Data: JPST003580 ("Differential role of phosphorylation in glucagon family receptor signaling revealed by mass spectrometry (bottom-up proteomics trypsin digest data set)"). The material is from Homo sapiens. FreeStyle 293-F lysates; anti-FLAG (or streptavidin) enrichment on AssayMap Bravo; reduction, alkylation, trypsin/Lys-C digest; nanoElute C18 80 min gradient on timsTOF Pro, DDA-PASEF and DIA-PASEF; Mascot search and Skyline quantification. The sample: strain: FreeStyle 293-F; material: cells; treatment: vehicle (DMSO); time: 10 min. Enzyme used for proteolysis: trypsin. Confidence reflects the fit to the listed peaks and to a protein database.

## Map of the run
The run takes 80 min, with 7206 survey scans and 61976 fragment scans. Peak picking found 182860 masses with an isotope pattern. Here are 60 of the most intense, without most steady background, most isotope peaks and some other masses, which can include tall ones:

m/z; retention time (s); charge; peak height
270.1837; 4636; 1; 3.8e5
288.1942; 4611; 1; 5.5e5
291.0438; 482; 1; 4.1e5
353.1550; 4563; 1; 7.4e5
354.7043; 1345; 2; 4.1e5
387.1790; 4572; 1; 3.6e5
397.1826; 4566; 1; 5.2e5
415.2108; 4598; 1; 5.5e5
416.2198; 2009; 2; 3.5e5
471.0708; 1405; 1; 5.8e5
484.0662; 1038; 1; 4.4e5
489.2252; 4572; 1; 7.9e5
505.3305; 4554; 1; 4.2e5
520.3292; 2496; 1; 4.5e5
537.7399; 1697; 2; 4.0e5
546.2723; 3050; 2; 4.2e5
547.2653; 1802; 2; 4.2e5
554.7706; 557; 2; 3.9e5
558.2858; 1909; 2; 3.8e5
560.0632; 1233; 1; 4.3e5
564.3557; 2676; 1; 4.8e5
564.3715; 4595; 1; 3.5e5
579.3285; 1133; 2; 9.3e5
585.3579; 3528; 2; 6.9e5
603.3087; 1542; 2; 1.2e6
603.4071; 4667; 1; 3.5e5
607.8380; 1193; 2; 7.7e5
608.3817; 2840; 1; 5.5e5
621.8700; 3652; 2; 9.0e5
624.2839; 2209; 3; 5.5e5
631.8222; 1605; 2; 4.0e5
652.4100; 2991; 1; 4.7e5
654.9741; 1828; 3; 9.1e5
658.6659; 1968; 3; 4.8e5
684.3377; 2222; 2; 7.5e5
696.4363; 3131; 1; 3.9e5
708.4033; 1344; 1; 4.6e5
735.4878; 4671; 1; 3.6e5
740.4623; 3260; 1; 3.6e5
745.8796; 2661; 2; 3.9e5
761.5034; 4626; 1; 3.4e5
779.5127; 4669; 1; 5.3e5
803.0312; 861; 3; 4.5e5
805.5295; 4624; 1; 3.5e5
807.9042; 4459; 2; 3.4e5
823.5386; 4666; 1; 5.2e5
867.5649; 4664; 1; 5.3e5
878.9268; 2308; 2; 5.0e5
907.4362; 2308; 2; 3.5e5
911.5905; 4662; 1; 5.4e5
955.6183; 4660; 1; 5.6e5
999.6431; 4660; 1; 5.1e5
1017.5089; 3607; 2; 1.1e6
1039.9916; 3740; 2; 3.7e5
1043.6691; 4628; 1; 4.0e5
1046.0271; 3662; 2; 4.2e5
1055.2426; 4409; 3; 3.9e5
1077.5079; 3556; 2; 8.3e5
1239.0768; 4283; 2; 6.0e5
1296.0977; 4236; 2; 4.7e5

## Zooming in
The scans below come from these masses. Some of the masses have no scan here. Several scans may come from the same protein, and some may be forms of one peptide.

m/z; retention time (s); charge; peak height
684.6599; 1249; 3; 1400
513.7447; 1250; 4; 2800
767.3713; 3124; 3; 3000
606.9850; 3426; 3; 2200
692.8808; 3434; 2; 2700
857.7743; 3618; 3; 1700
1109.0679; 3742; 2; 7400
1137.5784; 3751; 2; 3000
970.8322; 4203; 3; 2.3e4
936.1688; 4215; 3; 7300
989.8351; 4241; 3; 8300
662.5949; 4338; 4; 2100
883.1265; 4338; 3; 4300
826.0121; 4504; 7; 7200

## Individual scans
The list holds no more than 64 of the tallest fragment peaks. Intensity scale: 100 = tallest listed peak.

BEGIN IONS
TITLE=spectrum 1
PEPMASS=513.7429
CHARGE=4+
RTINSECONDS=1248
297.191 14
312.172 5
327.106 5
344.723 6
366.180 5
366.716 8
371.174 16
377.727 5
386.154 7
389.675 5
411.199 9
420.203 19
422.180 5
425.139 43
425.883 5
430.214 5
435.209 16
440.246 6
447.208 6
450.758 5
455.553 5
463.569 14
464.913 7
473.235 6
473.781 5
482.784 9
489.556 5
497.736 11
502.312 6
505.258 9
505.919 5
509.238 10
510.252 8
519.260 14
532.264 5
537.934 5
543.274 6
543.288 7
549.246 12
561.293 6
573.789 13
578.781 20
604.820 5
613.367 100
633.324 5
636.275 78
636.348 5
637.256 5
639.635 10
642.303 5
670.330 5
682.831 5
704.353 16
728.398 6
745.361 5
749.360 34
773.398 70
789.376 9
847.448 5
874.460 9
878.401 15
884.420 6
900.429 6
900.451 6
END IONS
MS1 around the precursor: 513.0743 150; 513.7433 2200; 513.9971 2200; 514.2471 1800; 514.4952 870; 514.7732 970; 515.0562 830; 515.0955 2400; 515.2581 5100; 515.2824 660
Explained peaks:
- y5, 636.275
- b4, 425.139
- y6, 749.360
- b10-H2O++, 578.781
- y3, 420.203
- b11+++, 435.209
- y7, 878.401
- b9++, 519.260
- y4, 549.246
- precursor-H2O++++, 509.238
- b9-H2O++, 510.252
- y13+++, 543.288
- y6-H2O++, 366.180
Best hit: HGDDLRNTKHEISEMNR
P(correct): 0.90
Protein: Keratin, type II cytoskeletal 5 (KRT5, P13647) (or a close relative), a common contaminant

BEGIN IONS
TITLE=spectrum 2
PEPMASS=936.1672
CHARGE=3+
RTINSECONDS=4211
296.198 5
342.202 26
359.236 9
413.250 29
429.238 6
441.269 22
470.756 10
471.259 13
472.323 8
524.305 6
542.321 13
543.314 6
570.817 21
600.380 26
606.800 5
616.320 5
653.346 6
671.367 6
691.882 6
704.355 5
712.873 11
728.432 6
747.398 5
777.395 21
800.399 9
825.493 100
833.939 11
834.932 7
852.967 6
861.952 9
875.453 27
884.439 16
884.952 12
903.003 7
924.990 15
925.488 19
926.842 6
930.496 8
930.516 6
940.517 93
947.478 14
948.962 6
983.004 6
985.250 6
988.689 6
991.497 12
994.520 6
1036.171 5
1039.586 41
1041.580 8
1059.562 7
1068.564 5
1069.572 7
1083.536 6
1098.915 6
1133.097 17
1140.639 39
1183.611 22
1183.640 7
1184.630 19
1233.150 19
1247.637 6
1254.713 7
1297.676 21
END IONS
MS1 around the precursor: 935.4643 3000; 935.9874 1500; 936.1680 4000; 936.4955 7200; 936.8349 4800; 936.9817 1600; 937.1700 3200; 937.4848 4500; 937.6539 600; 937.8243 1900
Explained peaks:
- y8, 825.493
- y9, 940.517
- y10, 1039.586
- y11, 1140.639
- y8++, 413.250
- b16-H2O++, 875.453
- y6, 600.380
- b3, 342.202
- y22++, 1183.611
- b4, 441.269
- y24++, 1297.676
- b14++, 777.395
- y11++, 570.817
- y23++, 1233.150
- b17-H2O++ M+1, 925.488
- y21++, 1133.097
- b17-H2O++, 924.990
- b8, 947.478
- b5, 542.321
- b18++, 991.497
- b15++, 833.939
- b13++, 712.873
- y9++, 470.756
- b7, 800.399
- y3, 359.236
- precursor-NH3+++, 930.496
- y4, 472.323
- y20-H2O++, 1059.562
- b5-H2O, 524.305
- b6-H2O, 653.346
- b6, 671.367
- y7, 728.432
- y18++, 930.516
- y13++, 691.882
- y20++, 1068.564
Best hit: VLEVTEEFGVHLAELTVDPQGALAIR
P(correct): 0.99
Protein: Importin-9 (IPO9, Q96P70)

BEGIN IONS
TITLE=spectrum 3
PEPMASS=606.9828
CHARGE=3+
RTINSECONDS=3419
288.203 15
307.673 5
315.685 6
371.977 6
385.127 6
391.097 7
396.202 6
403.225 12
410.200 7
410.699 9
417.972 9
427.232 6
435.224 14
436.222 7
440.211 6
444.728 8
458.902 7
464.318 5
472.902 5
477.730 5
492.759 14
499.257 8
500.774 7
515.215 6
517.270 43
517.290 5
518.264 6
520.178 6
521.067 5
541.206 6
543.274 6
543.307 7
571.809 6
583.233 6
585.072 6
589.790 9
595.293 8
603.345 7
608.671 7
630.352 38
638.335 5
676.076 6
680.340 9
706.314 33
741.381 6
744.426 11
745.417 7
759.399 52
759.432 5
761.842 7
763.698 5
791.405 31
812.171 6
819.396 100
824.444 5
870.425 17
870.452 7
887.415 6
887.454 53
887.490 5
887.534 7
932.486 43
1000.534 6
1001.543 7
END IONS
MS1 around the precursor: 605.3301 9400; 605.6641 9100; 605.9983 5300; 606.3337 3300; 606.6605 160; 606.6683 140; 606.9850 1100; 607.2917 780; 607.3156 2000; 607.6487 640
Explained peaks:
- b7, 819.396
- y7, 887.454
- y6, 759.399
- y4, 517.270
- b8, 932.486
- y5, 630.352
- b6, 706.314
- a7, 791.405
- y7-NH3, 870.425
- y2, 288.203
- y7-H2O++, 435.224
- y3, 403.225
- y4-H2O, 499.257
- b10++, 595.293
- y8 M+1, 1001.543
- b7++, 410.200
- y8++, 500.774
- y8, 1000.534
- y6-H2O, 741.381
- y5++, 315.685
Best hit: FRDTEGLIQEINDLR
P(correct): 0.99
Protein: Liprin-beta-1 (PPFIBP1, Q86W92)

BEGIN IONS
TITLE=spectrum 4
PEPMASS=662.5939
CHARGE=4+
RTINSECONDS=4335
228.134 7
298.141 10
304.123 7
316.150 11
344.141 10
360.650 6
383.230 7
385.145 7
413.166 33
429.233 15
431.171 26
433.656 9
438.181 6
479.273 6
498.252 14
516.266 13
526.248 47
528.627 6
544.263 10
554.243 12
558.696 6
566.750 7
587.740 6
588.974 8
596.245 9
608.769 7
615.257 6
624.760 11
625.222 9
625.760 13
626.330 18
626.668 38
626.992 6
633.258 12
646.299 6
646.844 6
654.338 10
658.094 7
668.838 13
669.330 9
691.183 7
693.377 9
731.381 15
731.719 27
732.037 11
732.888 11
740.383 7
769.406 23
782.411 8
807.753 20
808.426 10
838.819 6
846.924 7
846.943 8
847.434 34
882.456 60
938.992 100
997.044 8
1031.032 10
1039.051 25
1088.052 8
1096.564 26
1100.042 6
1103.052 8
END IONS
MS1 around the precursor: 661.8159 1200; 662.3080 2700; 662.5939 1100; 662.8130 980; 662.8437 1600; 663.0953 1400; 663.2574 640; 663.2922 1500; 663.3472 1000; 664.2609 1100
Explained peaks:
- y16++, 938.992
- y15++, 882.456
- y16+++ M+1, 626.668
- y19+++ M+1, 731.719
- y19++, 1096.564
- y18++, 1039.051
- y16+++, 626.330
- y19+++, 731.381
- LDSI internal, 429.233
- y11++, 668.838
- b5-NH3, 554.243
- LDS internal, 316.150
- y12++, 732.888
- LDS-H2O internal, 298.141
- y14++, 846.943
- y19-NH3++, 1088.052
- y13++, 782.411
- b2, 228.134
- precursor-H2O++++, 658.094
Best hit: NLDLDSIIAEVKAQYEEIANRSR
P(correct): 0.90
Protein: Keratin, type II cytoskeletal 5 (KRT5, P13647) (or a close relative), a common contaminant

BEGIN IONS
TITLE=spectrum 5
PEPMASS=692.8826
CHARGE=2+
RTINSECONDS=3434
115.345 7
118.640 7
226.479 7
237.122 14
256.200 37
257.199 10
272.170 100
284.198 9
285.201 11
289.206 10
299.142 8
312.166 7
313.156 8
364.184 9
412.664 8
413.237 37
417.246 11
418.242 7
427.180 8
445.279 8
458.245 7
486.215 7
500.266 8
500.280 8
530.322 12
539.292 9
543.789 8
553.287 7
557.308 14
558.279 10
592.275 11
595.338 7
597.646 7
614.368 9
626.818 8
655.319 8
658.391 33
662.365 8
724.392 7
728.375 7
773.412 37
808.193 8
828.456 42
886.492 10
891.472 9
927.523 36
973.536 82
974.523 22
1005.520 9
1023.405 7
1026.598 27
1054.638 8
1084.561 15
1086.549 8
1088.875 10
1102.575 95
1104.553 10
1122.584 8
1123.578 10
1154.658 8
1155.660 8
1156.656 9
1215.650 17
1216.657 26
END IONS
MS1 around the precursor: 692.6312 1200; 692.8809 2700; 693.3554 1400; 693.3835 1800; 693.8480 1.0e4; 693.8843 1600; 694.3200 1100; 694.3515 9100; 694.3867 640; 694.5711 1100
Explained peaks:
- y2, 272.170
- y7, 828.456
- y8, 927.523
- y9, 1026.598
- b5, 557.308
- b5-H2O, 539.292
- y10 M+2, 1156.656
- y4, 500.280
- y10 M+1, 1155.660
- y10, 1154.658
- y6-NH3, 724.392
- b4, 458.245
Best hit: VMQVVSQLLDPR
P(correct): 0.99
Protein: Importin-9 (IPO9, Q96P70)

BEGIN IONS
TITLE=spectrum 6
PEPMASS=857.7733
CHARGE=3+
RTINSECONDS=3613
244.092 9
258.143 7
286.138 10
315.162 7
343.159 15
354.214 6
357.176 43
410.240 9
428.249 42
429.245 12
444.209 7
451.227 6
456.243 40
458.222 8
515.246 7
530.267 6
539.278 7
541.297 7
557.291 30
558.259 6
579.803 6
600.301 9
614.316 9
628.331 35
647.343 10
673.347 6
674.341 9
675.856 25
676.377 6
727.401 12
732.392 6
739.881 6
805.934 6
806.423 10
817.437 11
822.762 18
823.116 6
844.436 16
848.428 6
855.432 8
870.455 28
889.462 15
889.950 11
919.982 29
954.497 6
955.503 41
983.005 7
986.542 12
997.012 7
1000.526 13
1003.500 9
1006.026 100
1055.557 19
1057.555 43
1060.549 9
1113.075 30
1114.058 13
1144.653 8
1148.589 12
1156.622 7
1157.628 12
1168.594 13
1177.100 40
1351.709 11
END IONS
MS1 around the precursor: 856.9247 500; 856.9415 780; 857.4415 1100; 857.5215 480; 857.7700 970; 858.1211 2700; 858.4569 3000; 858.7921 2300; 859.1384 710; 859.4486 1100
Explained peaks:
- b4, 357.176
- a5, 428.249
- b5, 456.243
- b7, 628.331
- b6, 557.291
- b8, 727.401
- b10, 1003.500
- b6-H2O, 539.278
- b20++, 983.005
Best hit: LGADVTAVEFLGH[+57.0215]VGGVGIDMEISK
P(correct): 0.20
Alternative assignments: LGADVTAVEFLGHVGGVGIDM[+57.0215]EISK - 0.05; other - 0.75
The doubt is over which residue is modified.
Protein: Dihydrolipoyl dehydrogenase, mitochondrial (DLD, P09622), if the peptide is right

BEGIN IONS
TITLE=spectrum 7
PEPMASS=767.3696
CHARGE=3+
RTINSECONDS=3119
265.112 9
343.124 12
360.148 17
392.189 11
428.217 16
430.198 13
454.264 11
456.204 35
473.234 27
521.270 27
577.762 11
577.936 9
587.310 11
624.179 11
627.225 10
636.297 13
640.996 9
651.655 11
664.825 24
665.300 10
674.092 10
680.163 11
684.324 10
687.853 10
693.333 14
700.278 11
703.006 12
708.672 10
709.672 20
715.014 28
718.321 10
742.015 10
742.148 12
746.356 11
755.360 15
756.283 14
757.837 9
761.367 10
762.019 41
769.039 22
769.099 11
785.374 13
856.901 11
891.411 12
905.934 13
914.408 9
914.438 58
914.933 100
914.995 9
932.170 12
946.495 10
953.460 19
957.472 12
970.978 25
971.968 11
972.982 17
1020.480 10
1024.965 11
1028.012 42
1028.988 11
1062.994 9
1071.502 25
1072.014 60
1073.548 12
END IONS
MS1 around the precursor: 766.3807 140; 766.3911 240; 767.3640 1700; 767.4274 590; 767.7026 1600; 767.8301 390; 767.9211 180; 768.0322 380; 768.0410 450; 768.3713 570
Explained peaks:
- y16++ M+1, 914.933
- y16++, 914.438
- y18++, 1028.012
- b5-NH3, 456.204
- b5, 473.234
- y4, 521.270
- y19++, 1071.502
- y17++, 970.978
- y11++, 664.825
- y8, 953.460
- b4, 360.148
- y12++, 693.333
- y5, 636.297
- y16-NH3++, 905.934
- b4-NH3, 343.124
- b13-H2O++, 665.300
- precursor-H2O+++, 761.367
- y12-H2O++, 684.324
- y19-NH3++, 1062.994
Best hit: SASNIDDVLGHHTGFLDTC[+57.0215]LK
P(correct): 0.90
Protein: Gamma-tubulin complex component 2 (TUBGCP2, Q9BSJ2)

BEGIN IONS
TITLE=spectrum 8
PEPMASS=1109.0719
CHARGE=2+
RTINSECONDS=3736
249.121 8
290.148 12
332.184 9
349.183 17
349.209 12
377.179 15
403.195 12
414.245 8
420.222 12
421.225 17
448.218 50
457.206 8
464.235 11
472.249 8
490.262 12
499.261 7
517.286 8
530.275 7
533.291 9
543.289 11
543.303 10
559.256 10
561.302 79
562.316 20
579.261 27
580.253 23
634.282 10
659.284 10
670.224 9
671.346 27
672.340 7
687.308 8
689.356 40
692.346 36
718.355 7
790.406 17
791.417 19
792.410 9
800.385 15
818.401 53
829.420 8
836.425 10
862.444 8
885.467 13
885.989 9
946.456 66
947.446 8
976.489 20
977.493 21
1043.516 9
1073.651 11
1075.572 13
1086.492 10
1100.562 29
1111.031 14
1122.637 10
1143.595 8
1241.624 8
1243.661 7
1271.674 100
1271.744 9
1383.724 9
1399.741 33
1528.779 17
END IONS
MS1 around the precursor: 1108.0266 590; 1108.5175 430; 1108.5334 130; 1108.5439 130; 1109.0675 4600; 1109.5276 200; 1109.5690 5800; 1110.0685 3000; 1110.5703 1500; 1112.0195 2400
Explained peaks:
- y12, 1271.674
- b6, 561.302
- b9, 946.456
- b8, 818.401
- b5, 448.218
- b7, 689.356
- y6, 692.346
- y13, 1399.741
- precursor-NH3++, 1100.562
- b7-H2O, 671.346
- y5, 579.261
- y9 M+1, 977.493
- y9, 976.489
- y7, 791.417
- y14, 1528.779
- a8, 790.406
- b4, 377.179
- b8-H2O, 800.385
- y16++, 885.467
- y10, 1075.572
- y3, 349.209
- a5, 420.222
- AFA internal, 290.148
- y4, 464.235
- b6-H2O, 543.289
- y3-NH3, 332.184
- b10, 1043.516
- y8, 862.444
- b7-NH3, 672.340
Best hit: ASAFALQEQPVVNAVIDDTTK
P(correct): 0.99
Protein: Dihydrolipoyllysine-residue succinyltransferase component of 2-oxoglutarate dehydrogenase complex, mitochondrial (DLST, P36957)

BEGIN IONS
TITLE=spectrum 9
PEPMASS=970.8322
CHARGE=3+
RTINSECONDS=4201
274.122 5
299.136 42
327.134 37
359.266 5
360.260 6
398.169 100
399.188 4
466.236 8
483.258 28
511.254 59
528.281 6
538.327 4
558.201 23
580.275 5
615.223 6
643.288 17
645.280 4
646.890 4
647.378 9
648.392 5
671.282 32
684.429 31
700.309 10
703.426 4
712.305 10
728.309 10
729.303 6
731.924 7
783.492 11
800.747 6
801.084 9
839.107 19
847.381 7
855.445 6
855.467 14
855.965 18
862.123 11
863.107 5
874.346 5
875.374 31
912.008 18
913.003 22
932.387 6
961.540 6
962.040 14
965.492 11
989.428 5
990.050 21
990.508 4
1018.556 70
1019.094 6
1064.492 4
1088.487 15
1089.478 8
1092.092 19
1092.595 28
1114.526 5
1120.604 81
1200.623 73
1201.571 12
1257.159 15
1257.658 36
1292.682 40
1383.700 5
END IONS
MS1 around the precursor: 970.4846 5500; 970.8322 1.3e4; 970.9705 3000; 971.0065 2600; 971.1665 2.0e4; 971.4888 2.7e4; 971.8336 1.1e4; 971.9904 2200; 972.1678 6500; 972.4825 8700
Explained peaks:
- b3, 398.169
- y22++, 1120.604
- y23++, 1200.623
- y20++, 1018.556
- b4, 511.254
- a2, 299.136
- y25++, 1292.682
- b2, 327.134
- y24++ M+1, 1257.658
- b5, 671.282
- b7, 875.374
- y6, 684.429
- y21++ M+1, 1092.595
- a4, 483.258
- y19++, 990.050
- y21++, 1092.092
- y17++, 912.008
- y16++ M+1, 855.965
- a5, 643.288
- y24++, 1257.159
- b10, 1088.487
- y16++, 855.467
- b11, 1201.571
- y25+++, 862.123
- y7, 783.492
- b6, 728.309
- a6, 700.309
- a7, 847.381
- y14++, 731.924
- b8, 932.387
- y18++, 961.540
- y3, 359.266
- LC[+57.0215] internal, 274.122
- b9, 989.428
- y13++, 703.426
- y12++, 646.890
- b20++, 1064.492
Best hit: YYALC[+57.0215]GFGGVLSC[+57.0215]GLTHTAVVPLDLVK
P(correct): 0.99
Protein: Isoform B of Solute carrier family 25 member 3 (SLC25A3, Q00325-2)

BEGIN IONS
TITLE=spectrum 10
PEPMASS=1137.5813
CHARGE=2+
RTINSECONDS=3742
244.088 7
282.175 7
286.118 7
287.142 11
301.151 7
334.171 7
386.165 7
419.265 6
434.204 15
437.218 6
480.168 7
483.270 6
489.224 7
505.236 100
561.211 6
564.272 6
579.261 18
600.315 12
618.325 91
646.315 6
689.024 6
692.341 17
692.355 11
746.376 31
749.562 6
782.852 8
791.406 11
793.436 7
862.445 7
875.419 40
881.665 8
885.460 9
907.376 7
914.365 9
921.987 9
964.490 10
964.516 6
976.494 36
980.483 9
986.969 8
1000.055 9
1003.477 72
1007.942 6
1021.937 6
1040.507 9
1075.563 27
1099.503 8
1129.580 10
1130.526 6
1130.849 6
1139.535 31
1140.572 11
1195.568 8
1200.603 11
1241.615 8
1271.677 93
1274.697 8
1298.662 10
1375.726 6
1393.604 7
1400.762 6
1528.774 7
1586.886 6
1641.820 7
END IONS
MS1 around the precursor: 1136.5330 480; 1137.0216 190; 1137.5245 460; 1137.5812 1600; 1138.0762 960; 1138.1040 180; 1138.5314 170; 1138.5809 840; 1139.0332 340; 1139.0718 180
Relative to scan 8, this peptide measures about 57.02 Da heavier. The peaks in common include that scan's y6, y7, y8, y9, y10, y12, y14 and y16++. Moved by the same mass: that scan's b4 to 434.204, b5 to 505.236, b6 to 618.325, b7 to 746.376, b8 to 875.419.
Explained peaks:
- b5, 505.236
- y12, 1271.677
- b6, 618.325
- b9, 1003.477
- b8, 875.419
- y9, 976.494
- b7, 746.376
- y10, 1075.563
- y5, 579.261
- y6, 692.341
- b4, 434.204
- b6-H2O, 600.315
- y7, 791.406
- b12, 1298.662
- y16++, 885.460
- QEQ internal, 386.165
- y14, 1528.774
- y8, 862.445
Best hit: [+57.0215]-ASAFALQEQPVVNAVIDDTTK
P(correct): 0.75
Alternative assignments: other - 0.25
Protein: Dihydrolipoyllysine-residue succinyltransferase component of 2-oxoglutarate dehydrogenase complex, mitochondrial (DLST, P36957), if the peptide is right

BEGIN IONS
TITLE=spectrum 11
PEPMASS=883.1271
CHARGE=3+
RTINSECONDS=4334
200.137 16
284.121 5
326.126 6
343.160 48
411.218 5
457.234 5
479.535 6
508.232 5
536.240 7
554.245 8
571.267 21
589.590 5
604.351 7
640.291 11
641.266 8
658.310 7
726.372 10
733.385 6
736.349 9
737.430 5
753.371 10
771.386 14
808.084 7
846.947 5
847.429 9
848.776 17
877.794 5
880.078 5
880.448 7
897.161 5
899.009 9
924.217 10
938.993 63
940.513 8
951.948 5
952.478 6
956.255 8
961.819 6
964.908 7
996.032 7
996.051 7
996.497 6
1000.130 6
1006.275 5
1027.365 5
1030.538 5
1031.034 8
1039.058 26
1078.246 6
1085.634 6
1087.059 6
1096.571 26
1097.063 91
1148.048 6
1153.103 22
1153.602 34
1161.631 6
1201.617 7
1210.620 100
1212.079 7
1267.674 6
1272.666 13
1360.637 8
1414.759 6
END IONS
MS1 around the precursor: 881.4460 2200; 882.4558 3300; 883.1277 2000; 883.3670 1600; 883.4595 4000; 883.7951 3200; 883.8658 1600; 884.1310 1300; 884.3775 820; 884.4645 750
Same neutral mass as scan 4, in a different charge state and at about the same time. Recurring here: scan 4's y14++, y16++, y18++ and y19++.
Explained peaks:
- y21++, 1210.620
- y16++, 938.993
- b3, 343.160
- y20++ M+1, 1153.602
- y18++, 1039.058
- y19++, 1096.571
- y20++, 1153.103
- b5, 571.267
- a2, 200.137
- b7, 771.386
- b6-H2O, 640.291
- b7-H2O, 753.371
- b5-NH3, 554.245
- b6-NH3, 641.266
- y18-NH3++ M+1, 1031.034
- b6, 658.310
- y21-H2O++, 1201.617
- y14++, 846.947
- y18-NH3++, 1030.538
Best hit: NLDLDSIIAEVKAQYEEIANRSR
P(correct): 0.90
Protein: Keratin, type II cytoskeletal 5 (KRT5, P13647) (or a close relative), a common contaminant

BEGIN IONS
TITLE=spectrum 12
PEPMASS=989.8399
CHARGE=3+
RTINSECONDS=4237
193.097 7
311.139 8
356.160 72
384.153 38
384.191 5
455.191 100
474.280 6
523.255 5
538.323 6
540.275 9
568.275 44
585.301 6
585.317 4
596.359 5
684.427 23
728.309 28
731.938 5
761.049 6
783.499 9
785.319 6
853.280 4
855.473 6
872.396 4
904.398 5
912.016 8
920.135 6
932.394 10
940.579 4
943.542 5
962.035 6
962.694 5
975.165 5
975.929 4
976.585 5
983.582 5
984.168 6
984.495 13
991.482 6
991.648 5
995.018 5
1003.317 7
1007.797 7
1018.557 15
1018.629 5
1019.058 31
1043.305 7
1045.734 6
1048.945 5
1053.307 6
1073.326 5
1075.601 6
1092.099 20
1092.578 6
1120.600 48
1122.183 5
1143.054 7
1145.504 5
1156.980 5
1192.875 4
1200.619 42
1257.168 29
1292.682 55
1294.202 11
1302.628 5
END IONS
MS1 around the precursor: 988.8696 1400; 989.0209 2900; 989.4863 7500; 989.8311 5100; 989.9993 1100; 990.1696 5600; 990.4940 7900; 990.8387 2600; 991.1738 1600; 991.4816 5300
Explained peaks:
- b3, 455.191
- a2, 356.160
- y25++, 1292.682
- y22++, 1120.600
- b4, 568.275
- y23++, 1200.619
- b2, 384.153
- y20++ M+1, 1019.058
- y24++, 1257.168
- b5, 728.309
- y6, 684.427
- y21++, 1092.099
- y20++, 1018.557
- precursor-NH3+++ M+1, 984.495
- b7, 932.394
- y7, 783.499
- y17++, 912.016
- a1, 193.097
- PLDLV internal, 538.323
- y16++, 855.473
- precursor-NH3+++, 984.168
- b6, 785.319
- b10, 1145.504
- y11++, 596.359
- a7, 904.398
- y14++, 731.938
Best hit: [+57.0215]-YYALC[+57.0215]GFGGVLSC[+57.0215]GLTHTAVVPLDLVK
P(correct): 0.35
Alternative assignments: other - 0.65
Protein: Isoform B of Solute carrier family 25 member 3 (SLC25A3, Q00325-2), if the peptide is right

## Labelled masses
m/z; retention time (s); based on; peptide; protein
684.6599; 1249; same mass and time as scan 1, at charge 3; HGDDLRNTKHEISEMNR; KRT5 (or a close relative), a contaminant
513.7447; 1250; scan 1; HGDDLRNTKHEISEMNR; KRT5 (or a close relative), a contaminant
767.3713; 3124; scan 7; SASNIDDVLGHHTGFLDTC[+57.0215]LK; TUBGCP2
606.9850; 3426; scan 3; FRDTEGLIQEINDLR; PPFIBP1
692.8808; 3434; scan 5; VMQVVSQLLDPR; IPO9
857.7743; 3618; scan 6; LGADVTAVEFLGH[+57.0215]VGGVGIDMEISK (only a guess); DLD, if the peptide is right
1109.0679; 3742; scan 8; ASAFALQEQPVVNAVIDDTTK; DLST
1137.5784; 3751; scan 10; [+57.0215]-ASAFALQEQPVVNAVIDDTTK (uncertain); DLST, if the peptide is right
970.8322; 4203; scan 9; YYALC[+57.0215]GFGGVLSC[+57.0215]GLTHTAVVPLDLVK; SLC25A3
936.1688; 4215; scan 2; VLEVTEEFGVHLAELTVDPQGALAIR; IPO9
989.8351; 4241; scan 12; [+57.0215]-YYALC[+57.0215]GFGGVLSC[+57.0215]GLTHTAVVPLDLVK (only a guess); SLC25A3, if the peptide is right
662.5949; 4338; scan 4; NLDLDSIIAEVKAQYEEIANRSR; KRT5 (or a close relative), a contaminant
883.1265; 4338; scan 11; NLDLDSIIAEVKAQYEEIANRSR; KRT5 (or a close relative), a contaminant
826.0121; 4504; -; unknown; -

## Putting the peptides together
- Scans 1, 4 and 11: 2 peptides of Keratin, type II cytoskeletal 5 (KRT5, P13647), a common contaminant. These scans cover residues 332-354 and 375-391 of its 590 residues.
- Scans 2 and 5: 2 peptides of Importin-9 (IPO9, Q96P70). These scans cover residues 49-74 and 743-754 of its 1041 residues.